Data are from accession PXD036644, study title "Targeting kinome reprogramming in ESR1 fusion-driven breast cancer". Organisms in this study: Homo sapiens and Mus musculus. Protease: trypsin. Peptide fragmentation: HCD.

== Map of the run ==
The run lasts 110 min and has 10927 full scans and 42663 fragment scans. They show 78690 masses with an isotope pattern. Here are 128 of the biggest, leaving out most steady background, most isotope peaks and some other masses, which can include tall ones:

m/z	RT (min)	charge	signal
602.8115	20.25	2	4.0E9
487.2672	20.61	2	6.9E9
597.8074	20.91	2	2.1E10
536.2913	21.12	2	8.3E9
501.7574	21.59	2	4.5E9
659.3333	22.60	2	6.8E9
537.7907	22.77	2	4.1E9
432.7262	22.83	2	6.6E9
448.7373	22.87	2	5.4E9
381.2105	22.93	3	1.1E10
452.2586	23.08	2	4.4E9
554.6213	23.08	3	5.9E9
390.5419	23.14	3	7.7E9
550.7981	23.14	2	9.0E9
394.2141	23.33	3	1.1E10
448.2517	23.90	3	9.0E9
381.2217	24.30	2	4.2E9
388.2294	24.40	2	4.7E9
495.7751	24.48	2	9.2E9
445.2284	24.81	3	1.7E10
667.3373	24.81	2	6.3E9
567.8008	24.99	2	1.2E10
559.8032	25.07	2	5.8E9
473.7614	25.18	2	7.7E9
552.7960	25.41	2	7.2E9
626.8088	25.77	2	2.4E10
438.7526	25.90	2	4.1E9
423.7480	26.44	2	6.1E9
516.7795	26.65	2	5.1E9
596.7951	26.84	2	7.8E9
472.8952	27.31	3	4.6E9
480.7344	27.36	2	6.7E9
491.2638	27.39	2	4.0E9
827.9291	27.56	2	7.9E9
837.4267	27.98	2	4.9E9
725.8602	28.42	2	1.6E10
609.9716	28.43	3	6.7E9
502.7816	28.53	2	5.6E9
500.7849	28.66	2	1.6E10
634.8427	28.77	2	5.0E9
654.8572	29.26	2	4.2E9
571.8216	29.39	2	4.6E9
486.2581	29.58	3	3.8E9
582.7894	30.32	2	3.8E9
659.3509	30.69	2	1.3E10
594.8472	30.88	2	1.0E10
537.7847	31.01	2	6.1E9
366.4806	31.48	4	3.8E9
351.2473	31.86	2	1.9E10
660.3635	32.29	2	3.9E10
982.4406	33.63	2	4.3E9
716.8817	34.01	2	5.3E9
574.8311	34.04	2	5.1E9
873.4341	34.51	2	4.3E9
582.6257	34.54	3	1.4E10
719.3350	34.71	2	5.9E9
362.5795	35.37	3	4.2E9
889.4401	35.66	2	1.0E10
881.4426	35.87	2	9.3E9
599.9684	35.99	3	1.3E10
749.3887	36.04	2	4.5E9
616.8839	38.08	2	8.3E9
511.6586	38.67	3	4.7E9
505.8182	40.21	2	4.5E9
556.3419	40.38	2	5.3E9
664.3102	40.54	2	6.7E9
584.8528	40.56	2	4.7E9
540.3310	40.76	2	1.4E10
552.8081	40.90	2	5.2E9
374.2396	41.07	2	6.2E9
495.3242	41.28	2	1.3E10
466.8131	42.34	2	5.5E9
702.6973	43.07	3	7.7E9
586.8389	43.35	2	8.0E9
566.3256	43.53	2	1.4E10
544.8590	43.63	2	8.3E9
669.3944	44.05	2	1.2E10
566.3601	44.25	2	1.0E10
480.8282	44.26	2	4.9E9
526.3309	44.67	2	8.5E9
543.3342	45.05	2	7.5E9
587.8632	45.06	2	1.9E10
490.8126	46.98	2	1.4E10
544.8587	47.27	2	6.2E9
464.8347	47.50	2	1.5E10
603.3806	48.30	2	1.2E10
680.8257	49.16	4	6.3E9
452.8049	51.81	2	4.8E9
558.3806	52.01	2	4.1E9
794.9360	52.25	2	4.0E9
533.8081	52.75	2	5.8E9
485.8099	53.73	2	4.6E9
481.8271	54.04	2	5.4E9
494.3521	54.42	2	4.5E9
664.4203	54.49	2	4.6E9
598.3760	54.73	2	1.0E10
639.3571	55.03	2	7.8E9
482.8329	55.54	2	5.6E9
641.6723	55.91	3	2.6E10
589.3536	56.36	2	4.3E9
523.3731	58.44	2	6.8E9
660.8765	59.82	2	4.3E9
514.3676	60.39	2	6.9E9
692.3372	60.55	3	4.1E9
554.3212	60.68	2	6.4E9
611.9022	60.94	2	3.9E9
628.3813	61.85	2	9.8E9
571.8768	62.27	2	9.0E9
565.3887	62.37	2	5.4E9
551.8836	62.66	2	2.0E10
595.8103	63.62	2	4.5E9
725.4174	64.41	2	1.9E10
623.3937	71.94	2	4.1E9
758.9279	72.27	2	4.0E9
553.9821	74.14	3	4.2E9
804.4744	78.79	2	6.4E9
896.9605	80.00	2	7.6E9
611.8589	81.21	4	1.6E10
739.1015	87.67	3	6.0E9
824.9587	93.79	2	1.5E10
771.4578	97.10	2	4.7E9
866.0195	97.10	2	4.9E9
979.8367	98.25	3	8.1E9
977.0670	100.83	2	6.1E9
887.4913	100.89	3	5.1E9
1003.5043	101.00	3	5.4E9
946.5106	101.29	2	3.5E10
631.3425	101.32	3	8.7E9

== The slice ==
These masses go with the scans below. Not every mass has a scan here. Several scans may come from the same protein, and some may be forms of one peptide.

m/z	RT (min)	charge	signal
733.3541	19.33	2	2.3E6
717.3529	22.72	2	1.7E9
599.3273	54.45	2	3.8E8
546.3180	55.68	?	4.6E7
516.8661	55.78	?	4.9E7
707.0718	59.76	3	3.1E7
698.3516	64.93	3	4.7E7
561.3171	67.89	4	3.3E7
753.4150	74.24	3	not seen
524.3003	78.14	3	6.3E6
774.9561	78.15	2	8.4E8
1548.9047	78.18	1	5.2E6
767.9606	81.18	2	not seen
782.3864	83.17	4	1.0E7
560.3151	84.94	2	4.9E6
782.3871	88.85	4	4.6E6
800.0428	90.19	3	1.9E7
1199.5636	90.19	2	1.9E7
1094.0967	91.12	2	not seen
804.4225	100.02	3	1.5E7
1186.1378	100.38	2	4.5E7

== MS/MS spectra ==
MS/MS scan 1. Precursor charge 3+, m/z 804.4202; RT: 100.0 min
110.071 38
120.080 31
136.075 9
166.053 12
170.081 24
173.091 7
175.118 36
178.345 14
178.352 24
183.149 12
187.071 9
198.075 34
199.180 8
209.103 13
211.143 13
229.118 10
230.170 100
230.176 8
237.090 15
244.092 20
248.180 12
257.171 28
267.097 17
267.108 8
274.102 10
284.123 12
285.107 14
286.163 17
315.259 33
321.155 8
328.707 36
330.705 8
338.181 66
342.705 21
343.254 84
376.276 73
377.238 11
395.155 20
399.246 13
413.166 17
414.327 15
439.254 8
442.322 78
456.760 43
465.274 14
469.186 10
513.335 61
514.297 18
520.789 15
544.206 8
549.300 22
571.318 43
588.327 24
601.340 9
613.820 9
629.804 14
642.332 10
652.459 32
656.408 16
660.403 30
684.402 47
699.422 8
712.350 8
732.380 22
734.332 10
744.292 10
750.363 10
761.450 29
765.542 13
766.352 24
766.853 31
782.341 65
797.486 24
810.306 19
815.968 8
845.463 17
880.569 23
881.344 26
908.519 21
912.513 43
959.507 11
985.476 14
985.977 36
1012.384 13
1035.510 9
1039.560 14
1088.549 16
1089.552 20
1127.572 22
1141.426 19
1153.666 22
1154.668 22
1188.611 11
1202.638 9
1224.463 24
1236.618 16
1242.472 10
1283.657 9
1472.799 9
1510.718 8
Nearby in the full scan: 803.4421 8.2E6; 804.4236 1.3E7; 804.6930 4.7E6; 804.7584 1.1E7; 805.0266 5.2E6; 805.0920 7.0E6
Peptide call: (+229.16)-LVPLLDTGDIIIDGGNSEYR and a sodium ion in place of a proton (+21.982 Da), position not fixed by the fragments
Probability: 40%
Protein: 6-phosphogluconate dehydrogenase, decarboxylating (PGD, P52209), if the peptide is right
Fragment ions:
m/z 136.075: imm Y
m/z 175.118: y1
m/z 230.170: intact tag
m/z 274.102: internal DTG
m/z 315.259: a1
m/z 321.155: y2-NH3
m/z 338.181: y2
m/z 343.254: b1
m/z 414.327: a2
m/z 439.254: internal PLLD
m/z 442.322: b2
m/z 652.459: b4
m/z 765.542: b5
m/z 766.352: y14²⁺
m/z 766.853: y14²⁺ 13C
m/z 782.341: y7
m/z 880.569: b6
m/z 985.476: y18²⁺
m/z 1236.618: y11

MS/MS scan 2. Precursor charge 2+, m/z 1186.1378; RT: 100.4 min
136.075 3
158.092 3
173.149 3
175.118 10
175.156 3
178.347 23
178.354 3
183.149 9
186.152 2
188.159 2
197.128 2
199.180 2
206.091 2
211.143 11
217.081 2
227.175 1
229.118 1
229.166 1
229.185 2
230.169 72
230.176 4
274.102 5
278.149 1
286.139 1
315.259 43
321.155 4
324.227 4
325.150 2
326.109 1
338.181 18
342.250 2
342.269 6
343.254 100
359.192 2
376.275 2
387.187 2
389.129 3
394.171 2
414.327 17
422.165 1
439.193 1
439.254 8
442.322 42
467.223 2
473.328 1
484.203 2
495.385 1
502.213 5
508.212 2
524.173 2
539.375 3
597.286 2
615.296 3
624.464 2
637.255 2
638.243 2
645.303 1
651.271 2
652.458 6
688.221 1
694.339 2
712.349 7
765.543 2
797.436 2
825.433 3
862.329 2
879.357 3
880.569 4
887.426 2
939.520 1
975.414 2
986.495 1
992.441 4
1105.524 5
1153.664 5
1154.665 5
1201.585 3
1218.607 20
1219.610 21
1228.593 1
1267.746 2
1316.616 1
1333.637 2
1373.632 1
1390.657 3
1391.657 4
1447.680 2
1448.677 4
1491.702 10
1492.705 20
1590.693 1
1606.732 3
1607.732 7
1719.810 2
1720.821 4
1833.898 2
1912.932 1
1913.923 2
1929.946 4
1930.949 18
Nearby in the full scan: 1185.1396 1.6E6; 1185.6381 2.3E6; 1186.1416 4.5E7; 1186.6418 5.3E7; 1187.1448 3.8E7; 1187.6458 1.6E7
Peptide call: (+229.16)-LVPLLDTGDIIID(-18.01)GGNSEYR
Probability: 85%
Protein: 6-phosphogluconate dehydrogenase, decarboxylating (PGD, P52209)
Fragment ions:
m/z 136.075: imm Y
m/z 158.092: y1-NH3
m/z 175.118: y1
m/z 183.149: internal PL-CO
m/z 197.128: internal VP
m/z 199.180: internal LL-CO
m/z 211.143: internal PL
m/z 217.081: internal DT
m/z 227.175: internal LL
m/z 229.118: internal LD
m/z 230.169: intact tag
m/z 274.102: internal DTG
m/z 286.139: internal GDI
m/z 315.259: a1
m/z 321.155: y2-NH3
m/z 324.227: internal PLL
m/z 325.150: internal ID(-18.01)GG
m/z 326.109: internal D(-18.01)GGN
m/z 338.181: y2
m/z 343.254: b1
m/z 387.187: internal LDTG
m/z 389.129: internal DTGD
m/z 414.327: a2
m/z 439.254: internal PLLD
m/z 442.322: b2
m/z 467.223: y3
m/z 539.375: b3
m/z 624.464: a4
m/z 651.271: y5-NH3
m/z 652.458: b4
m/z 765.543: b5
m/z 862.329: y8-NH3
m/z 879.357: y8
m/z 880.569: b6
m/z 975.414: y9-NH3
m/z 992.441: y9
m/z 1105.524: y10
m/z 1153.664: b9
m/z 1154.665: b9 13C
m/z 1201.585: y11-NH3
m/z 1218.607: y11
m/z 1219.610: y11 13C
m/z 1316.616: y12-NH3
m/z 1333.637: y12
m/z 1373.632: y13-NH3
m/z 1390.657: y13
m/z 1391.657: y13 13C
m/z 1491.702: y14
m/z 1606.732: y15
m/z 1719.810: y16
m/z 1720.821: y16 13C
m/z 1912.932: y18-NH3
m/z 1913.923: y18-NH3 13C
m/z 1929.946: y18

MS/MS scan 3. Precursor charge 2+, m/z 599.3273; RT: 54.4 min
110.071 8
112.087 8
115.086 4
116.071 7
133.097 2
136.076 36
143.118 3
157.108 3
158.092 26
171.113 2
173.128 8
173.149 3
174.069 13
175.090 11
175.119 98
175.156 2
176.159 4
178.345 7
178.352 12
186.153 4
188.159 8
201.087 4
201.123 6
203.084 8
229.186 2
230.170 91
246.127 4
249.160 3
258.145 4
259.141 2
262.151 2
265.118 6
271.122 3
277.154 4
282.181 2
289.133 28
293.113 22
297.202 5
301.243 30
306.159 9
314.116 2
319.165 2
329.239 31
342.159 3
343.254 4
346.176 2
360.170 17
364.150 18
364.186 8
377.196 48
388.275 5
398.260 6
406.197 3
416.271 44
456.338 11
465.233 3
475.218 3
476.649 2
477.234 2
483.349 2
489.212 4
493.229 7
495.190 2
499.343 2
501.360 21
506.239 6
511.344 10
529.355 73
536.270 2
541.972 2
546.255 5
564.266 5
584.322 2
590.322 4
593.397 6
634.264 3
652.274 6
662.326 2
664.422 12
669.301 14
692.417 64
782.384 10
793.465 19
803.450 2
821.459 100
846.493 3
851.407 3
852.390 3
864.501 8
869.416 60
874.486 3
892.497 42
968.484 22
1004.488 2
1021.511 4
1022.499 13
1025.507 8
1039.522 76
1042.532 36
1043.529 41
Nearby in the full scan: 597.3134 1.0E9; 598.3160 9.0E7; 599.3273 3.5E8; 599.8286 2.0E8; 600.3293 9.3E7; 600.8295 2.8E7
Peptide call: (+229.16)-VSIYEAMR
Probability: 99%
Protein: Plectin (PLEC, Q15149)
Fragment ions:
m/z 112.087: imm R-NH3
m/z 136.076: imm Y
m/z 157.108: y1-H2O
m/z 158.092: y1-NH3
m/z 173.128: internal SI-CO
m/z 175.090: internal AM-CO
m/z 175.119: y1
m/z 201.087: internal EA
m/z 201.123: internal SI
m/z 203.084: internal AM
m/z 230.170: intact tag
m/z 249.160: internal IY-CO
m/z 265.118: internal YE-CO
m/z 277.154: internal IY
m/z 289.133: y2-NH3
m/z 293.113: internal YE
m/z 301.243: a1
m/z 306.159: y2
m/z 329.239: b1
m/z 346.176: internal SIY-H2O
m/z 360.170: y3-NH3
m/z 364.150: internal YEA
m/z 364.186: internal SIY
m/z 377.196: y3
m/z 388.275: a2
m/z 398.260: b2-H2O
m/z 406.197: internal IYE
m/z 416.271: b2
m/z 477.234: internal IYEA
m/z 489.212: y4-NH3
m/z 493.229: internal SIYE
m/z 495.190: internal YEAM
m/z 501.360: a3
m/z 506.239: y4
m/z 511.344: b3-H2O
m/z 529.355: b3
m/z 590.322: p-H2O²⁺
m/z 652.274: y5-NH3
m/z 664.422: a4
m/z 669.301: y5
m/z 692.417: b4
m/z 782.384: y6
m/z 793.465: a5
m/z 803.450: b5-H2O
m/z 821.459: b5
m/z 851.407: y7-H2O
m/z 852.390: y7-NH3
m/z 864.501: a6
m/z 869.416: y7
m/z 874.486: b6-H2O
m/z 892.497: b6

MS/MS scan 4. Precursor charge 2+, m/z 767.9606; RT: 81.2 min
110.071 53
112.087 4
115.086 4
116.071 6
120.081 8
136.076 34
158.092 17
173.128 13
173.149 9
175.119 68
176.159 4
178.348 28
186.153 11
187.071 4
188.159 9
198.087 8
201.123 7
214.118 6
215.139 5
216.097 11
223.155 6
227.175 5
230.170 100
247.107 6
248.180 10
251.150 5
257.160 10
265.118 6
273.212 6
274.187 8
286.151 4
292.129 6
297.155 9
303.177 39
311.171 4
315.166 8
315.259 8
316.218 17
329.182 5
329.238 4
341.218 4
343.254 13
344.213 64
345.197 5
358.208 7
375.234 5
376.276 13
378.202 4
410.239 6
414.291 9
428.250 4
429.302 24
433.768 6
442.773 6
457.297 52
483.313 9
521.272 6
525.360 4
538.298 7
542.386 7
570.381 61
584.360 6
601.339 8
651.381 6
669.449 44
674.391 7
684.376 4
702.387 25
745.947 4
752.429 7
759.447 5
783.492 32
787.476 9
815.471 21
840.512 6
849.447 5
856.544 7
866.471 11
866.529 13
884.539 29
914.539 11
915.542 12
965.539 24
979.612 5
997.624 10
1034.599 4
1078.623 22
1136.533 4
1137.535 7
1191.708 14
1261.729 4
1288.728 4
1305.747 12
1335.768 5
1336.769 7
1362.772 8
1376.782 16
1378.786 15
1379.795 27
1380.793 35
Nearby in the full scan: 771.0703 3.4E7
Peptide call: (+229.16)-NLLVNTLYTVR
Probability: 99%
Protein: Sortilin-related receptor (SORL1, Q92673)
Fragment ions:
m/z 112.087: imm R-NH3
m/z 136.076: imm Y
m/z 158.092: y1-NH3
m/z 173.128: internal TV-CO
m/z 175.119: y1
m/z 198.087: internal NT-H2O
m/z 201.123: internal TV
m/z 214.118: internal VN
m/z 215.139: internal TL
m/z 216.097: internal NT
m/z 227.175: internal LL
m/z 230.170: intact tag
m/z 247.107: internal YT-H2O
m/z 257.160: y2-NH3
m/z 265.118: internal YT
m/z 274.187: y2
m/z 297.155: internal VNT-H2O
m/z 311.171: internal NTL-H2O
m/z 315.166: internal VNT
m/z 316.218: a1
m/z 329.182: internal NTL
m/z 344.213: b1
m/z 358.208: y3-NH3
m/z 375.234: y3
m/z 378.202: internal TLY
m/z 428.250: internal LVNT
m/z 429.302: a2
m/z 457.297: b2
m/z 521.272: y4-NH3
m/z 538.298: y4
m/z 542.386: a3
m/z 570.381: b3
m/z 651.381: y5
m/z 669.449: b4
m/z 752.429: y6
m/z 759.447: p-NH3²⁺
m/z 783.492: b5
m/z 849.447: y7-NH3
m/z 856.544: a6
m/z 866.471: y7
m/z 866.529: b6-H2O
m/z 884.539: b6
m/z 965.539: y8
m/z 979.612: b7-H2O
m/z 997.624: b7
m/z 1078.623: y9
m/z 1191.708: y10
m/z 1261.729: b9

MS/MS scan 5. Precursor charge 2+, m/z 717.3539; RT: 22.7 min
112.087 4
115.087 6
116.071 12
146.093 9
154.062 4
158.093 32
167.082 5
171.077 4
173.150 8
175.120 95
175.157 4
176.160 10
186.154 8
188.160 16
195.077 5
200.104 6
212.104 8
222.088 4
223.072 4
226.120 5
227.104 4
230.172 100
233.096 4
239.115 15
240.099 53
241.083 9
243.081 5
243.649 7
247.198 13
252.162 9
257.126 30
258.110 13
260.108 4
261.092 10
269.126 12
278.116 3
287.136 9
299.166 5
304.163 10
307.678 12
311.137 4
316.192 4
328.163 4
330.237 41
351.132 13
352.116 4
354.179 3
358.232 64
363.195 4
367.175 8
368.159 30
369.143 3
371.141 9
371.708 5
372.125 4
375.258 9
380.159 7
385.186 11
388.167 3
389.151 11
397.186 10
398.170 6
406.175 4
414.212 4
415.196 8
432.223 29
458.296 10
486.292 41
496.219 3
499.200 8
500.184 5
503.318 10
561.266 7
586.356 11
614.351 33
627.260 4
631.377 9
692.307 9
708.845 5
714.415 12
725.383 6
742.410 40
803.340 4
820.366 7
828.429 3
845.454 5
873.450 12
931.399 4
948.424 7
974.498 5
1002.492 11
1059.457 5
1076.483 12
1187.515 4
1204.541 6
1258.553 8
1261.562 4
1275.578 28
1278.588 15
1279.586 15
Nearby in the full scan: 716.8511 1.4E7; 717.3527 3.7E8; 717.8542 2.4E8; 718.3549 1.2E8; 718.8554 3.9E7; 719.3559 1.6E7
Peptide call: (+229.16)-QQQQMEQER
Probability: 99%
Protein: Plectin (PLEC, Q15149)
Fragment ions:
m/z 112.087: imm R-NH3
m/z 158.093: y1-NH3
m/z 175.120: y1
m/z 230.172: intact tag
m/z 233.096: internal ME-CO
m/z 240.099: internal EQ-H2O
m/z 243.081: internal ME-H2O
m/z 257.126: internal QQ
m/z 258.110: internal EQ
m/z 260.108: internal QM
m/z 261.092: internal ME
m/z 287.136: y2-NH3
m/z 304.163: y2
m/z 330.237: a1
m/z 358.232: b1
m/z 371.141: internal QME-H2O
m/z 385.186: internal QQQ
m/z 388.167: internal QQM
m/z 389.151: internal QME
m/z 414.212: y3-H2O
m/z 415.196: y3-NH3
m/z 432.223: y3
m/z 458.296: a2
m/z 486.292: b2
m/z 561.266: y4
m/z 586.356: a3
m/z 614.351: b3
m/z 692.307: y5
m/z 708.845: p-NH3²⁺
m/z 714.415: a4
m/z 725.383: b4-NH3
m/z 742.410: b4
m/z 803.340: y6-NH3
m/z 820.366: y6
m/z 845.454: a5
m/z 873.450: b5
m/z 931.399: y7-NH3
m/z 948.424: y7
m/z 974.498: a6
m/z 1002.492: b6
m/z 1059.457: y8-NH3
m/z 1076.483: y8

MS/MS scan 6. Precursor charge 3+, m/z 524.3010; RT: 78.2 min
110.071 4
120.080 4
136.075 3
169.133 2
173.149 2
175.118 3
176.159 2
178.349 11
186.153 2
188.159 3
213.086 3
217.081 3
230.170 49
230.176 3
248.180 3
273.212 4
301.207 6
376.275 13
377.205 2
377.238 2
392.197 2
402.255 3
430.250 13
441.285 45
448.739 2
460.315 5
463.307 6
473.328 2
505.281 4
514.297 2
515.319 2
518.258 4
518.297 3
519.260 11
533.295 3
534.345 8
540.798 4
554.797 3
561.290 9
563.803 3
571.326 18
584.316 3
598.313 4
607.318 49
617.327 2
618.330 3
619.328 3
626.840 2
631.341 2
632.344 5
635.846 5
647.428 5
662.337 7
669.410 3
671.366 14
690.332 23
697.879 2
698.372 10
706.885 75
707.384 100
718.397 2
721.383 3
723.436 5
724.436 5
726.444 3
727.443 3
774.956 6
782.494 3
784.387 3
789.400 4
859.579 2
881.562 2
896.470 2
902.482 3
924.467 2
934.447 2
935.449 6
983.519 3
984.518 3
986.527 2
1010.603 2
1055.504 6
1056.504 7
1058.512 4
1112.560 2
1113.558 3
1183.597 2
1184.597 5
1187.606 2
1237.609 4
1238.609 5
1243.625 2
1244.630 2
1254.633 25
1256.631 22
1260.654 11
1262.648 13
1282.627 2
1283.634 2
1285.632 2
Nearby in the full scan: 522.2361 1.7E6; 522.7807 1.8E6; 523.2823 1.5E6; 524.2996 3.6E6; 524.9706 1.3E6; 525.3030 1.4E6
Peptide call: unidentified

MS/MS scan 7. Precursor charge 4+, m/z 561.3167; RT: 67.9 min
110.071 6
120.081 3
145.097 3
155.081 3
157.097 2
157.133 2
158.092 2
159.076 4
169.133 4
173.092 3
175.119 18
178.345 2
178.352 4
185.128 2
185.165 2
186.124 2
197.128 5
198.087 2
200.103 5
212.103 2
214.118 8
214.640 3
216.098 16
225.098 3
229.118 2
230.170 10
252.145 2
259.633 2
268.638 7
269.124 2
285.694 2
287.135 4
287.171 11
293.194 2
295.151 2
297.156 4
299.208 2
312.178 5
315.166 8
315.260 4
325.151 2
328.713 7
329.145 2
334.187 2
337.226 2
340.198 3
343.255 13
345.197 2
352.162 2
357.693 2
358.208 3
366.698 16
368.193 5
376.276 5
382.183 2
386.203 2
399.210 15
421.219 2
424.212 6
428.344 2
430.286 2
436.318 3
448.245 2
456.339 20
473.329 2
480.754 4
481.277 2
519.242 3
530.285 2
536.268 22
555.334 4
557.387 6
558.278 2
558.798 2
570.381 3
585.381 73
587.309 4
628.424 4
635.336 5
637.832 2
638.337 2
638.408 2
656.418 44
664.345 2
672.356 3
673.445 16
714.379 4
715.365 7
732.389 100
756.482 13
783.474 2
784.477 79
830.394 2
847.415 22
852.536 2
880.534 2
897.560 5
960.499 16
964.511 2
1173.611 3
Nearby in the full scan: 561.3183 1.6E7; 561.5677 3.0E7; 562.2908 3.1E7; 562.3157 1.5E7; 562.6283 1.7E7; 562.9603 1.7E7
Peptide call: (+229.16)-LLEAQIATGGVIDPVHSHR
Probability: 99%
Protein: Plectin (PLEC, Q15149) (or a close relative)
Fragment ions:
m/z 110.071: imm H
m/z 145.097: internal AT-CO
m/z 155.081: internal AT-H2O
m/z 157.097: internal GV
m/z 157.133: internal IA-CO
m/z 158.092: y1-NH3
m/z 159.076: internal TG
m/z 169.133: internal PV-CO
m/z 173.092: internal AT
m/z 175.119: y1
m/z 185.128: internal IA
m/z 197.128: internal PV
m/z 198.087: internal TGG-H2O
m/z 200.103: internal AQ
m/z 214.118: internal GGV
m/z 216.098: internal TGG
m/z 225.098: internal HS
m/z 229.118: internal ID
m/z 230.170: intact tag
m/z 259.633: y4-H2O²⁺
m/z 268.638: y4²⁺
m/z 287.135: internal ATGG
m/z 295.151: y2-NH3
m/z 312.178: y2
m/z 315.166: internal TGGV
m/z 315.260: a1
m/z 329.145: internal EAQ
m/z 334.187: internal PVH
m/z 343.255: b1
m/z 357.693: y6-H2O²⁺
m/z 366.698: y6²⁺
m/z 382.183: y3-NH3
m/z 399.210: y3
m/z 421.219: internal PVHS
m/z 424.212: y7²⁺
m/z 428.344: a2
m/z 456.339: b2
m/z 480.754: y8²⁺
m/z 519.242: y4-NH3
m/z 530.285: y9²⁺
m/z 536.268: y4
m/z 557.387: a3
m/z 558.278: internal PVHSH
m/z 558.798: y10²⁺
m/z 585.381: b3
m/z 587.309: y11²⁺
m/z 628.424: a4
m/z 635.336: y5
m/z 637.832: y12²⁺
m/z 638.337: y12²⁺ 13C
m/z 638.408: b4-H2O
m/z 656.418: b4
m/z 664.345: y13-H2O²⁺
m/z 714.379: y6-H2O
m/z 715.365: y6-NH3
m/z 732.389: y6
m/z 756.482: a5
m/z 784.477: b5
m/z 830.394: y7-NH3
m/z 847.415: y7
m/z 880.534: b6-NH3
m/z 897.560: b6
m/z 960.499: y8
m/z 1173.611: y11

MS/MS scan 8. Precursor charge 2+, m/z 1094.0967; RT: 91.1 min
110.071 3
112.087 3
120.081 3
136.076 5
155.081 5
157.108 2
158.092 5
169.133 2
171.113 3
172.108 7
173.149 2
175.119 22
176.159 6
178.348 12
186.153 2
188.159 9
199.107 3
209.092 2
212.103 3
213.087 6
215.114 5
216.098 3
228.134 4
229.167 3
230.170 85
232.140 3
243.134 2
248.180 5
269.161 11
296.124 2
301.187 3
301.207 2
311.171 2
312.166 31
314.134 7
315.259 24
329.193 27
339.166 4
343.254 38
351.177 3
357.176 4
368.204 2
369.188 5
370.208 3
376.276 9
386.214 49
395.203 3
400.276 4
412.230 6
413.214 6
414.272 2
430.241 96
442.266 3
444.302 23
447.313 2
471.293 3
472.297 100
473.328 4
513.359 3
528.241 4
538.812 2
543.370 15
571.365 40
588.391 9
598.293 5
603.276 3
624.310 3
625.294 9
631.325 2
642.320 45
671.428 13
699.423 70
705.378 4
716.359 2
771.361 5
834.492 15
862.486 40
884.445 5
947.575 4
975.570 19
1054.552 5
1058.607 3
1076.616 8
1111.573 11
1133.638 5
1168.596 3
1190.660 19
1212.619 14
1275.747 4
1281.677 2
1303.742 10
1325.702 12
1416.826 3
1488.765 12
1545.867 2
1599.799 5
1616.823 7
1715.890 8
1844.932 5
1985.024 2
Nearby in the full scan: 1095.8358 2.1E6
Peptide call: (+229.16)-LEVQYLTGGLIEPDTPGR
Probability: 99%
Protein: Plectin (PLEC, Q15149)
Fragment ions:
m/z 112.087: imm R-NH3
m/z 136.076: imm Y
m/z 155.081: internal PG
m/z 157.108: y1-H2O
m/z 158.092: y1-NH3
m/z 171.113: internal GL
m/z 175.119: y1
m/z 199.107: internal TP
m/z 213.087: internal PD
m/z 215.114: y2-NH3
m/z 216.098: internal TGG
m/z 228.134: internal VQ
m/z 230.170: intact tag
m/z 232.140: y2
m/z 243.134: internal IE
m/z 296.124: internal PDT-H2O
m/z 312.166: y3-NH3
m/z 314.134: internal PDT
m/z 315.259: a1
m/z 329.193: y3
m/z 339.166: internal EVQ-H2O
m/z 343.254: b1
m/z 357.176: internal EVQ
m/z 412.230: y4-H2O
m/z 413.214: y4-NH3
m/z 430.241: y4
m/z 444.302: a2
m/z 472.297: b2
m/z 528.241: y5-NH3
m/z 543.370: a3
m/z 571.365: b3
m/z 624.310: y6-H2O
m/z 625.294: y6-NH3
m/z 642.320: y6
m/z 671.428: a4
m/z 699.423: b4
m/z 771.361: y7
m/z 834.492: a5
m/z 862.486: b5
m/z 884.445: y8
m/z 947.575: a6
m/z 975.570: b6
m/z 1054.552: y10
m/z 1058.607: b7-H2O
m/z 1076.616: b7
m/z 1111.573: y11
m/z 1133.638: b8
m/z 1190.660: b9
m/z 1212.619: y12
m/z 1275.747: a10
m/z 1303.742: b10
m/z 1325.702: y13
m/z 1416.826: b11
m/z 1488.765: y14
m/z 1545.867: b12
m/z 1599.799: y15-NH3
m/z 1616.823: y15
m/z 1715.890: y16
m/z 1844.932: y17

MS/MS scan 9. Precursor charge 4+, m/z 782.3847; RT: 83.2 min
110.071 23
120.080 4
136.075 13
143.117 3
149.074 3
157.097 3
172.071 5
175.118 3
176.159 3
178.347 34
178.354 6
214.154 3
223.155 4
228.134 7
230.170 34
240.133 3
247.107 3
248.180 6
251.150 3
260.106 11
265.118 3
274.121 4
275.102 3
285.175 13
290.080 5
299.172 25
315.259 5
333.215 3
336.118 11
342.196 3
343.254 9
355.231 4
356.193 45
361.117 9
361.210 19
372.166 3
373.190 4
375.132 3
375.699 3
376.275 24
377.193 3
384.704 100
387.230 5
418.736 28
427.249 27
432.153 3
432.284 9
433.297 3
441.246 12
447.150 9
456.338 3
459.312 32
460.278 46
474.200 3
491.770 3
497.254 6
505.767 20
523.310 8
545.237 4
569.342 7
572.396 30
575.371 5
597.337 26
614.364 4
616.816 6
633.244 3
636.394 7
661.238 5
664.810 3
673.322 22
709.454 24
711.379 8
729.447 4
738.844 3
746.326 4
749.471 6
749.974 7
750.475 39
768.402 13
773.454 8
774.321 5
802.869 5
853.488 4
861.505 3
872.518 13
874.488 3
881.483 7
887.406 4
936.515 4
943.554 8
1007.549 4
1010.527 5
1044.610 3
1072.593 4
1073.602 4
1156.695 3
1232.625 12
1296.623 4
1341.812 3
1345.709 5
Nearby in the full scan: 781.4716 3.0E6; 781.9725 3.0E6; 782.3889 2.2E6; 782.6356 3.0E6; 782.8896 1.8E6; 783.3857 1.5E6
Peptide call: (+229.16)-MVHNGIEYGDMQLIC(+57.02)EAYHLM(+15.99)K(+229.16)
Probability: 99%
Protein: 6-phosphogluconate dehydrogenase, decarboxylating (PGD, P52209)
Fragment ions:
m/z 110.071: imm H
m/z 136.075: imm Y
m/z 172.071: internal NG
m/z 223.155: internal HL-CO
m/z 230.170: intact tag
m/z 251.150: internal HL
m/z 260.106: internal MQ
m/z 274.121: internal IC(+57.02)
m/z 290.080: internal C(+57.02)E
m/z 299.172: b3²⁺
m/z 333.215: a1
m/z 336.118: internal YGD
m/z 355.231: y4-CH4SO²⁺
m/z 356.193: b4²⁺
m/z 361.117: internal C(+57.02)EA
m/z 361.210: b1
m/z 372.166: internal AYH
m/z 373.190: internal MQL
m/z 375.132: internal DMQ
m/z 375.699: b5-H2O²⁺
m/z 376.275: y1
m/z 384.704: b5²⁺
m/z 387.230: y4²⁺
m/z 432.153: internal GDMQ
m/z 432.284: a2
m/z 441.246: b6²⁺
m/z 459.312: y2-CH4SO
m/z 460.278: b2
m/z 474.200: internal IC(+57.02)EA
m/z 497.254: b7-NH3²⁺
m/z 505.767: b7²⁺
m/z 523.310: y2
m/z 569.342: a3
m/z 572.396: y3-CH4SO
m/z 597.337: b3
m/z 636.394: y3
m/z 664.810: b10-NH3²⁺
m/z 673.322: b10²⁺
m/z 709.454: y4-CH4SO
m/z 711.379: b4
m/z 738.844: b11²⁺
m/z 768.402: b5
m/z 773.454: y4
m/z 802.869: b12²⁺
m/z 853.488: a6
m/z 872.518: y5-CH4SO
m/z 881.483: b6
m/z 936.515: y5
m/z 943.554: y6-CH4SO
m/z 1007.549: y6
m/z 1010.527: b7
m/z 1072.593: y7-CH4SO
m/z 1073.602: y7-CH4SO 13C
m/z 1232.625: y8-CH4SO
m/z 1296.623: y8
m/z 1345.709: y9-CH4SO

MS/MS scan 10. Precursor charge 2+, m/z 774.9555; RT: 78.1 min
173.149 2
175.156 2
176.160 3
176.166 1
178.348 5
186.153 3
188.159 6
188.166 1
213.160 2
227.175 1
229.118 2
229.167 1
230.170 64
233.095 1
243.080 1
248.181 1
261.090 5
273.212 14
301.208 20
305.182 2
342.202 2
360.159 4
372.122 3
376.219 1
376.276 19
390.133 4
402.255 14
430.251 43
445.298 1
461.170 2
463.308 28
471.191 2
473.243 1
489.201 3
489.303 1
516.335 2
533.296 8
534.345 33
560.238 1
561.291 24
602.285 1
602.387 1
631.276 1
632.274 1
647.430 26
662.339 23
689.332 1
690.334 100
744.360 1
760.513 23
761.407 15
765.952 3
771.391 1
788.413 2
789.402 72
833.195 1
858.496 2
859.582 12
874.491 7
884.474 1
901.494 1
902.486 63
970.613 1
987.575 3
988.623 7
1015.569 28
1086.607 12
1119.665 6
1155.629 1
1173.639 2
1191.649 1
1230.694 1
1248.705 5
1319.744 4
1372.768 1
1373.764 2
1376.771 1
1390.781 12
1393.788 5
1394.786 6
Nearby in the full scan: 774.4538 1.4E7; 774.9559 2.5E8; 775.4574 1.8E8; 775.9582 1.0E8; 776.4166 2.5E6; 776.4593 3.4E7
Peptide call: (+229.16)-AEMEVLLASK(+229.16)
Probability: 99%
Protein: Plectin (PLEC, Q15149)
Fragment ions:
m/z 213.160: internal VL
m/z 227.175: internal LL
m/z 229.118: internal EV
m/z 230.170: intact tag
m/z 233.095: internal EM-CO
m/z 243.080: internal EM-H2O
m/z 261.090: internal EM
m/z 273.212: a1
m/z 301.208: b1
m/z 342.202: internal EVL
m/z 360.159: internal MEV
m/z 372.122: internal EME-H2O
m/z 376.276: y1
m/z 390.133: internal EME
m/z 402.255: a2
m/z 430.251: b2
m/z 445.298: y2-H2O
m/z 463.308: y2
m/z 473.243: internal MEVL
m/z 489.201: internal EMEV
m/z 516.335: y3-H2O
m/z 533.296: a3
m/z 534.345: y3
m/z 561.291: b3
m/z 647.430: y4
m/z 662.339: a4
m/z 690.334: b4
m/z 760.513: y5
m/z 761.407: a5
m/z 765.952: p-H2O²⁺
m/z 771.391: b5-H2O
m/z 789.402: b5
m/z 859.582: y6
m/z 874.491: a6
m/z 884.474: b6-H2O
m/z 902.486: b6
m/z 970.613: y7-H2O
m/z 987.575: a7
m/z 988.623: y7
m/z 1015.569: b7
m/z 1086.607: b8
m/z 1119.665: y8
m/z 1155.629: b9-H2O
m/z 1173.639: b9
m/z 1230.694: y9-H2O
m/z 1248.705: y9

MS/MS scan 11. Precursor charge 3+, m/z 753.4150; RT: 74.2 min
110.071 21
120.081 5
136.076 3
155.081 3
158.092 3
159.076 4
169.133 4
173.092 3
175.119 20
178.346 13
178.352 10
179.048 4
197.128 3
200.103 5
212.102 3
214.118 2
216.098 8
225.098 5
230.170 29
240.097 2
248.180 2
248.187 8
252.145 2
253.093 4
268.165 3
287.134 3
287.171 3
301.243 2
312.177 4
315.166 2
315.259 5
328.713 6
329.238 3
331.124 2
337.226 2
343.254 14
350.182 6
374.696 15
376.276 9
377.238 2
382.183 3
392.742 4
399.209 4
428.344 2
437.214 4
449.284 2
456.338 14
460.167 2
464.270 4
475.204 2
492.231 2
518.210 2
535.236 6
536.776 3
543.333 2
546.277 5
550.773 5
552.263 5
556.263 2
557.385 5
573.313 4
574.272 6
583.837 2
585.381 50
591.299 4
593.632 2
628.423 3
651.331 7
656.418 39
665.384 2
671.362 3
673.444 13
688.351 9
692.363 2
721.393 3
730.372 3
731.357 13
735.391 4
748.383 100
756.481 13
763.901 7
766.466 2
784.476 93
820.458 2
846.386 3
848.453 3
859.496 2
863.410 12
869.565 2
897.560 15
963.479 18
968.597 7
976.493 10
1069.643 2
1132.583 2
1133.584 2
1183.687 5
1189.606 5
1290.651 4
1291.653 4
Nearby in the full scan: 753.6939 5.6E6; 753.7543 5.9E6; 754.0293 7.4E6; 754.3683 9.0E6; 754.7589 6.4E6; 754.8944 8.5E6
Against scan 7, the neutral mass is about 15.99 Da heavier. Shared peaks include scan 7's b2, b3, b4, b5, b6, y1, y2 and y3. Shifted by that mass, divided by the ion's charge: that scan's y4 to 552.263, y5 to 651.331, y6 to 748.383, y6²⁺ to 374.696, y7 to 863.410.
Peptide call: (+229.16)-LLEAQIATGGVIDPVH(+15.99)SHR
Probability: 90%
Protein: Plectin (PLEC, Q15149) (or a close relative)
Fragment ions:
m/z 110.071: imm H
m/z 155.081: internal AT-H2O
m/z 158.092: y1-NH3
m/z 159.076: internal TG
m/z 169.133: internal PV-CO
m/z 173.092: internal AT
m/z 175.119: y1
m/z 197.128: internal PV
m/z 200.103: internal AQ
m/z 214.118: internal GGV
m/z 216.098: internal TGG
m/z 225.098: internal SH
m/z 230.170: intact tag
m/z 287.134: internal ATGG
m/z 312.177: y2
m/z 315.166: internal TGGV
m/z 315.259: a1
m/z 343.254: b1
m/z 350.182: internal PVH(+15.99)
m/z 374.696: y6²⁺
m/z 382.183: y3-NH3
m/z 399.209: y3
m/z 428.344: a2
m/z 437.214: internal PVH(+15.99)S
m/z 456.338: b2
m/z 535.236: y4-NH3
m/z 552.263: y4
m/z 557.385: a3
m/z 574.272: internal PVH(+15.99)SH
m/z 585.381: b3
m/z 628.423: a4
m/z 651.331: y5
m/z 656.418: b4
m/z 730.372: y6-H2O
m/z 731.357: y6-NH3
m/z 748.383: y6
m/z 756.481: a5
m/z 766.466: b5-H2O
m/z 784.476: b5
m/z 846.386: y7-NH3
m/z 863.410: y7
m/z 869.565: a6
m/z 897.560: b6
m/z 968.597: b7
m/z 976.493: y8
m/z 1069.643: b8
m/z 1132.583: y10
m/z 1133.584: y10 13C
m/z 1183.687: b10
m/z 1189.606: y11
m/z 1290.651: y12
m/z 1291.653: y12 13C

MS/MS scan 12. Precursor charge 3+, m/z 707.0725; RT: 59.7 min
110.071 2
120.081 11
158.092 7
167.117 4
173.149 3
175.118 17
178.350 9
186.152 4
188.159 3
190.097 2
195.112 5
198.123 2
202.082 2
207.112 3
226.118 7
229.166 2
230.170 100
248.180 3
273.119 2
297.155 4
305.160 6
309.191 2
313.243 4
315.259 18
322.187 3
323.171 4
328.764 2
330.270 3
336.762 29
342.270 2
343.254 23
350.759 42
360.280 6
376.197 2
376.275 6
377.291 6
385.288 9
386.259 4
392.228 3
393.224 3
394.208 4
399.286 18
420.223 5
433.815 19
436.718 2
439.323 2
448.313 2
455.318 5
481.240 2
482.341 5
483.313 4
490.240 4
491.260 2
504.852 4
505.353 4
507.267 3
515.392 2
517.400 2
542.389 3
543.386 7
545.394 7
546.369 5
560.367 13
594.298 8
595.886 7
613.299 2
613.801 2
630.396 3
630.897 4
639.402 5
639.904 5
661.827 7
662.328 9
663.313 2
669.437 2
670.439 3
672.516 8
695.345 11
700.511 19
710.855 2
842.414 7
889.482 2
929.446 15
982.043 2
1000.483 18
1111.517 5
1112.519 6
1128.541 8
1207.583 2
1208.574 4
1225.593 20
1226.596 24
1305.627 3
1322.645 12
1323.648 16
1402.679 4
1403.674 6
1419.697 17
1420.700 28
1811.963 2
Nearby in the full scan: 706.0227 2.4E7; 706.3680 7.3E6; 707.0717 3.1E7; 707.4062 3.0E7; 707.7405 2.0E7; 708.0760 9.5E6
Peptide call: (+229.16)-LK(+229.16)PPPQASFTSNAFR
Probability: 99%
Protein: Ashwin (C2orf49, Q9BVC5)
Fragment ions:
m/z 120.081: imm F
m/z 158.092: y1-NH3
m/z 167.117: internal PP-CO
m/z 175.118: y1
m/z 195.112: internal PP
m/z 198.123: internal PQ-CO
m/z 202.082: internal SN
m/z 226.118: internal PQ
m/z 230.170: intact tag
m/z 273.119: internal SNA
m/z 297.155: internal PQA
m/z 305.160: y2-NH3
m/z 315.259: a1
m/z 322.187: y2
m/z 323.171: internal PPQ
m/z 343.254: b1
m/z 350.759: b2²⁺
m/z 376.197: y3-NH3
m/z 393.224: y3
m/z 394.208: internal PPQA
m/z 399.286: b3²⁺
m/z 420.223: internal PPPQ
m/z 455.318: internal K(+229.16)P
m/z 481.240: internal PPQAS
m/z 490.240: y4-NH3
m/z 491.260: internal PPPQA
m/z 507.267: y4
m/z 560.367: b6²⁺
m/z 594.298: y5
m/z 595.886: b7²⁺
m/z 613.299: y11²⁺
m/z 613.801: y11²⁺ 13C
m/z 630.396: b8-H2O²⁺
m/z 630.897: b8-H2O²⁺ 13C
m/z 639.402: b8²⁺
m/z 639.904: b8²⁺ 13C
m/z 661.827: y12²⁺
m/z 662.328: y12²⁺ 13C
m/z 672.516: a2
m/z 695.345: y6
m/z 700.511: b2
m/z 842.414: y7
m/z 929.446: y8
m/z 1000.483: y9
m/z 1111.517: y10-NH3
m/z 1112.519: y10-NH3 13C
m/z 1128.541: y10
m/z 1207.583: y11-H2O
m/z 1208.574: y11-NH3
m/z 1225.593: y11
m/z 1226.596: y11 13C
m/z 1305.627: y12-NH3
m/z 1322.645: y12
m/z 1323.648: y12 13C
m/z 1402.679: y13-NH3
m/z 1403.674: y13-NH3 13C
m/z 1419.697: y13
m/z 1420.700: y13 13C

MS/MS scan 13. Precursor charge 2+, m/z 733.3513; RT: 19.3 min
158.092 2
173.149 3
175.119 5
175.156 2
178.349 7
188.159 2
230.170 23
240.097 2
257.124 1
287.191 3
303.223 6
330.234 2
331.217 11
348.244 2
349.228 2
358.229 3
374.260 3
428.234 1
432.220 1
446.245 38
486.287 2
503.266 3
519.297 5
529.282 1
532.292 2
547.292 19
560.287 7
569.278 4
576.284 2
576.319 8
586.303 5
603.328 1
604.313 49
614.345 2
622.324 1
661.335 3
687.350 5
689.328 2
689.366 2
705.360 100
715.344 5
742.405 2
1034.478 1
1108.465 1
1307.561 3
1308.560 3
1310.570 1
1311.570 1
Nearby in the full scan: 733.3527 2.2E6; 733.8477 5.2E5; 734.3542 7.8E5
Peptide call: (+229.16)-QQQQM(+31.99)EQER
Probability: 40%
Protein: Plectin (PLEC, Q15149), if the peptide is right
Fragment ions:
m/z 158.092: y1-NH3
m/z 175.119: y1
m/z 230.170: intact tag
m/z 330.234: a1
m/z 358.229: b1
m/z 432.220: y3
m/z 486.287: b2
m/z 614.345: b3
m/z 742.405: b4
m/z 1034.478: b6
m/z 1108.465: y8

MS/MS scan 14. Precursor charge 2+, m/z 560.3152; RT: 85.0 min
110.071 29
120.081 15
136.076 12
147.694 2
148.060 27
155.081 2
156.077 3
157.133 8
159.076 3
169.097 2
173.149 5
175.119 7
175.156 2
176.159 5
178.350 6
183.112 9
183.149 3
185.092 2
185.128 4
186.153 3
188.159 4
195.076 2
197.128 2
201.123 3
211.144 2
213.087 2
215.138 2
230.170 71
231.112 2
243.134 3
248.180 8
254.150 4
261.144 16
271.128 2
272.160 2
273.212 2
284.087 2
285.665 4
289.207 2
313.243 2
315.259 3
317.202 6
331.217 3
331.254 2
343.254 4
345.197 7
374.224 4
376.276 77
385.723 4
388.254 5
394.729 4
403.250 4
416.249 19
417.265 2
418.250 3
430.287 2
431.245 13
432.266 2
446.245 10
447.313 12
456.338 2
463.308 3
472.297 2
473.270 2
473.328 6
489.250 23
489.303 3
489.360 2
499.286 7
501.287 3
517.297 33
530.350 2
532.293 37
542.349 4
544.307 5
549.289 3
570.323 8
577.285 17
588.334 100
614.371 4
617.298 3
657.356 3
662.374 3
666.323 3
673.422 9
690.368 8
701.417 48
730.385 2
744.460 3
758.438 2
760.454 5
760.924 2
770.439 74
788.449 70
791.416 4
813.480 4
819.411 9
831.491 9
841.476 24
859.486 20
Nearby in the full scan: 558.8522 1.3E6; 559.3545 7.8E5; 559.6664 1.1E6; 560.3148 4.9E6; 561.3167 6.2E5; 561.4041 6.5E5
Peptide call: (+229.16)-WTAISALE
Probability: 99%
Protein: 6-phosphogluconate dehydrogenase, decarboxylating (PGD, P52209)
Fragment ions:
m/z 148.060: y1
m/z 157.133: internal AI-CO
m/z 159.076: internal SA
m/z 183.112: internal IS-H2O
m/z 185.128: internal AI
m/z 201.123: internal IS
m/z 230.170: intact tag
m/z 243.134: y2-H2O
m/z 254.150: internal AIS-H2O
m/z 261.144: y2
m/z 272.160: internal AIS
m/z 388.254: a1
m/z 416.249: b1
m/z 489.303: a2
m/z 499.286: b2-H2O
m/z 517.297: b2
m/z 532.293: y5
m/z 570.323: b3-H2O
m/z 588.334: b3
m/z 673.422: a4
m/z 701.417: b4
m/z 760.454: a5
m/z 770.439: b5-H2O
m/z 788.449: b5
m/z 831.491: a6
m/z 841.476: b6-H2O
m/z 859.486: b6

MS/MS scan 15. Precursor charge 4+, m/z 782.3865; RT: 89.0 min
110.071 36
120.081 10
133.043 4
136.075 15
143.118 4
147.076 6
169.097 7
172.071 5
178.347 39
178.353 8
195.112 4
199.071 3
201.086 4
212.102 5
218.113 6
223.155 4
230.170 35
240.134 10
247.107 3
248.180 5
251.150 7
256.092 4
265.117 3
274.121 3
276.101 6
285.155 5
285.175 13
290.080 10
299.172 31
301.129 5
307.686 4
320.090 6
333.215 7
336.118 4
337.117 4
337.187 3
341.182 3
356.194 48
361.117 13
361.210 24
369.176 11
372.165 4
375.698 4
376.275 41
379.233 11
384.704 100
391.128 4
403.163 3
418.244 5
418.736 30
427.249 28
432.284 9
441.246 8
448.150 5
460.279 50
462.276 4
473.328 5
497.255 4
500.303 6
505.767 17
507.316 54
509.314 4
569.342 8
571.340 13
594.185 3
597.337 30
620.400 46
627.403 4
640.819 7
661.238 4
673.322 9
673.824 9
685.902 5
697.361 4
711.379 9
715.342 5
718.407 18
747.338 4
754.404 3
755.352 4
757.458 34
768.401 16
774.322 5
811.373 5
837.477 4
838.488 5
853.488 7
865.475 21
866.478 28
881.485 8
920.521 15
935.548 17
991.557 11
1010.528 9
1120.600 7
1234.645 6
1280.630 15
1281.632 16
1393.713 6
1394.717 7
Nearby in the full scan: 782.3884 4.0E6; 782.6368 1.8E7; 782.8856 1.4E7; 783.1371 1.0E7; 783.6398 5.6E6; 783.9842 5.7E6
The same precursor as scan 9, but 6 min later. A modification may sit on another residue here, which would move the fragments between the two sites. Recurring here: scan 9's b5, b5²⁺, b6, b6²⁺, b7, b7²⁺, b10²⁺ and y1.
Peptide call: (+229.16)-MVHNGIEYGDM(+15.99)QLIC(+57.02)EAYHLMK(+229.16)
Probability: 99%
Protein: 6-phosphogluconate dehydrogenase, decarboxylating (PGD, P52209)
Fragment ions:
m/z 110.071: imm H
m/z 133.043: imm C(cam)
m/z 136.075: imm Y
m/z 172.071: internal NG
m/z 201.086: internal EA
m/z 223.155: internal HL-CO
m/z 230.170: intact tag
m/z 251.150: internal HL
m/z 274.121: internal IC(+57.02)
m/z 276.101: internal M(+15.99)Q
m/z 285.155: internal NGI
m/z 290.080: internal C(+57.02)E
m/z 299.172: b3²⁺
m/z 301.129: internal YH
m/z 320.090: internal GDM(+15.99)
m/z 333.215: a1
m/z 336.118: internal YGD
m/z 356.194: b4²⁺
m/z 361.117: internal C(+57.02)EA
m/z 361.210: b1
m/z 372.165: internal AYH
m/z 375.698: b5-H2O²⁺
m/z 376.275: y1
m/z 379.233: y4²⁺
m/z 384.704: b5²⁺
m/z 391.128: internal DM(+15.99)Q
m/z 403.163: internal IC(+57.02)E
m/z 432.284: a2
m/z 441.246: b6²⁺
m/z 448.150: internal GDM(+15.99)Q
m/z 460.279: b2
m/z 497.255: b7-NH3²⁺
m/z 505.767: b7²⁺
m/z 507.316: y2
m/z 569.342: a3
m/z 597.337: b3
m/z 620.400: y3
m/z 640.819: y8²⁺
m/z 673.322: b10²⁺
m/z 673.824: b10²⁺ 13C
m/z 697.361: y9²⁺
m/z 711.379: b4
m/z 757.458: y4
m/z 768.401: b5
m/z 853.488: a6
m/z 881.485: b6
m/z 920.521: y5
m/z 991.557: y6
m/z 1010.528: b7
m/z 1120.600: y7
m/z 1280.630: y8
m/z 1281.632: y8 13C
m/z 1393.713: y9
m/z 1394.717: y9 13C

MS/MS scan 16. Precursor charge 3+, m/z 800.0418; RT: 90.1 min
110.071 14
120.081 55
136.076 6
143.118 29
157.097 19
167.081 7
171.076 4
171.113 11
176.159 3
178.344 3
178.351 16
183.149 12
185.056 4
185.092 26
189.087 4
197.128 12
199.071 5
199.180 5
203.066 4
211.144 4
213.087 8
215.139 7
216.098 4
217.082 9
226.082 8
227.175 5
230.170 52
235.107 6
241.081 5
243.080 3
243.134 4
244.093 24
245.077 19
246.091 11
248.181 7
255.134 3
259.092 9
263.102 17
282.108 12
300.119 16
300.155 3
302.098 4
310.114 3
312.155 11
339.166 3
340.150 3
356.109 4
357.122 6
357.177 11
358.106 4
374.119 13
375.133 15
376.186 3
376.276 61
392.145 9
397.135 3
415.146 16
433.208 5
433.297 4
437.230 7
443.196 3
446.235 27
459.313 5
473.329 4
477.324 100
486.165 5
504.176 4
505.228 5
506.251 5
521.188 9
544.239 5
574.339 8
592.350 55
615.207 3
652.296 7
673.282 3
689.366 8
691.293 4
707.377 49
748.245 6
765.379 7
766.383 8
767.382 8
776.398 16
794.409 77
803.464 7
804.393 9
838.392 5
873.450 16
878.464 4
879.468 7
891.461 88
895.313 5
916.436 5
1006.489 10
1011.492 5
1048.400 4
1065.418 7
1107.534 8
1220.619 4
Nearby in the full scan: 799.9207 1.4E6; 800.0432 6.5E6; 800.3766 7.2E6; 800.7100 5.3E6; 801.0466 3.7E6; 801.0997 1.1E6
Peptide call: GLFDEEMNEILTDPSDDTK(+229.16)
Probability: 99%
Protein: Plectin (PLEC, Q15149)
Fragment ions:
m/z 120.081: imm F
m/z 143.118: a2
m/z 157.097: internal PS-CO
m/z 167.081: internal PS-H2O
m/z 171.113: b2
m/z 185.056: internal SD-H2O
m/z 185.092: internal PS
m/z 189.087: internal TD-CO
m/z 197.128: internal LT-H2O
m/z 199.071: internal TD-H2O
m/z 199.180: internal IL-CO
m/z 203.066: internal SD
m/z 213.087: internal DP
m/z 215.139: internal LT
m/z 216.098: internal NE-CO
m/z 217.082: internal TD
m/z 226.082: internal NE-H2O
m/z 227.175: internal IL
m/z 230.170: intact tag
m/z 235.107: internal FD-CO
m/z 241.081: internal EE-H2O
m/z 243.134: internal EI
m/z 244.093: internal NE
m/z 245.077: internal DE
m/z 246.091: internal MN
m/z 259.092: internal EE
m/z 263.102: internal FD
m/z 282.108: internal DPS-H2O
m/z 300.119: internal DPS
m/z 339.166: internal NEI-H2O
m/z 356.109: internal DEE-H2O
m/z 357.122: internal EMN-H2O
m/z 357.177: internal NEI
m/z 374.119: internal DEE
m/z 375.133: internal EMN
m/z 376.186: internal LFD
m/z 376.276: y1
m/z 392.145: internal FDE
m/z 415.146: internal DPSD
m/z 433.208: b4
m/z 437.230: y6-H2O²⁺
m/z 446.235: y6²⁺
m/z 459.313: y2-H2O
m/z 477.324: y2
m/z 504.176: internal EEMN
m/z 505.228: internal LFDE
m/z 521.188: internal FDEE
m/z 544.239: b5-H2O
m/z 574.339: y3-H2O
m/z 592.350: y3
m/z 673.282: b6-H2O
m/z 689.366: y4-H2O
m/z 691.293: b6
m/z 707.377: y4
m/z 776.398: y5-H2O
m/z 794.409: y5
m/z 873.450: y6-H2O
m/z 891.461: y6
m/z 1006.489: y7
m/z 1048.400: b9-NH3
m/z 1065.418: b9
m/z 1107.534: y8
m/z 1220.619: y9

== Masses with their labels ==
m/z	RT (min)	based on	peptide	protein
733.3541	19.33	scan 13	(+229.16)-QQQQM(+31.99)EQER (only a guess)	PLEC, if the peptide is right
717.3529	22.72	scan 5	(+229.16)-QQQQMEQER	PLEC
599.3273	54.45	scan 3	(+229.16)-VSIYEAMR	PLEC
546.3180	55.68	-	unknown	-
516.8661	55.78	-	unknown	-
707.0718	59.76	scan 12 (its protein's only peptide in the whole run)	(+229.16)-LK(+229.16)PPPQASFTSNAFR	C2orf49 (rests on one peptide)
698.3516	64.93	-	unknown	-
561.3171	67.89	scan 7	(+229.16)-LLEAQIATGGVIDPVHSHR	PLEC (or a close relative)
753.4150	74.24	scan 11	(+229.16)-LLEAQIATGGVIDPVH(+15.99)SHR	PLEC (or a close relative)
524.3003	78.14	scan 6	unknown	-
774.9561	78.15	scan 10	(+229.16)-AEMEVLLASK(+229.16)	PLEC
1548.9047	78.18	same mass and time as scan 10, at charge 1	(+229.16)-AEMEVLLASK(+229.16)	PLEC
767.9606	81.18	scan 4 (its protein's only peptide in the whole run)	(+229.16)-NLLVNTLYTVR	SORL1 (rests on one peptide)
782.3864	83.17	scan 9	(+229.16)-MVHNGIEYGDMQLIC(+57.02)EAYHLM(+15.99)K(+229.16)	PGD
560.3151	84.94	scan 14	(+229.16)-WTAISALE	PGD
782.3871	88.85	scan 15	(+229.16)-MVHNGIEYGDM(+15.99)QLIC(+57.02)EAYHLMK(+229.16)	PGD
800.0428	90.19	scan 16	GLFDEEMNEILTDPSDDTK(+229.16)	PLEC
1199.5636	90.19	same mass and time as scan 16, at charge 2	GLFDEEMNEILTDPSDDTK(+229.16)	PLEC
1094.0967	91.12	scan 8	(+229.16)-LEVQYLTGGLIEPDTPGR	PLEC
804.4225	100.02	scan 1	(+229.16)-LVPLLDTGDIIIDGGNSEYR plus a sodium ion in place of a proton (+21.982 Da), site not determined (only a guess)	PGD, if the peptide is right
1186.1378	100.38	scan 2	(+229.16)-LVPLLDTGDIIID(-18.01)GGNSEYR	PGD

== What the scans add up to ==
- Scans 2, 9, 14 and 15: 3 peptides of 6-phosphogluconate dehydrogenase, decarboxylating (PGD, P52209). These scans cover residues 88-107, 185-206 and 266-273 of its 483 residues. Scan 1 may belong here too.
- Scans 3, 5, 7, 8, 10, 11 and 16: 6 peptides of Plectin (PLEC, Q15149). These scans cover residues 1899-1908, 2674-2682, 2942-2960, 3506-3513, 4207-4225 and 4525-4542 of its 4684 residues. 1 of the peptides could also come from a close relative. Scan 13 may belong here too.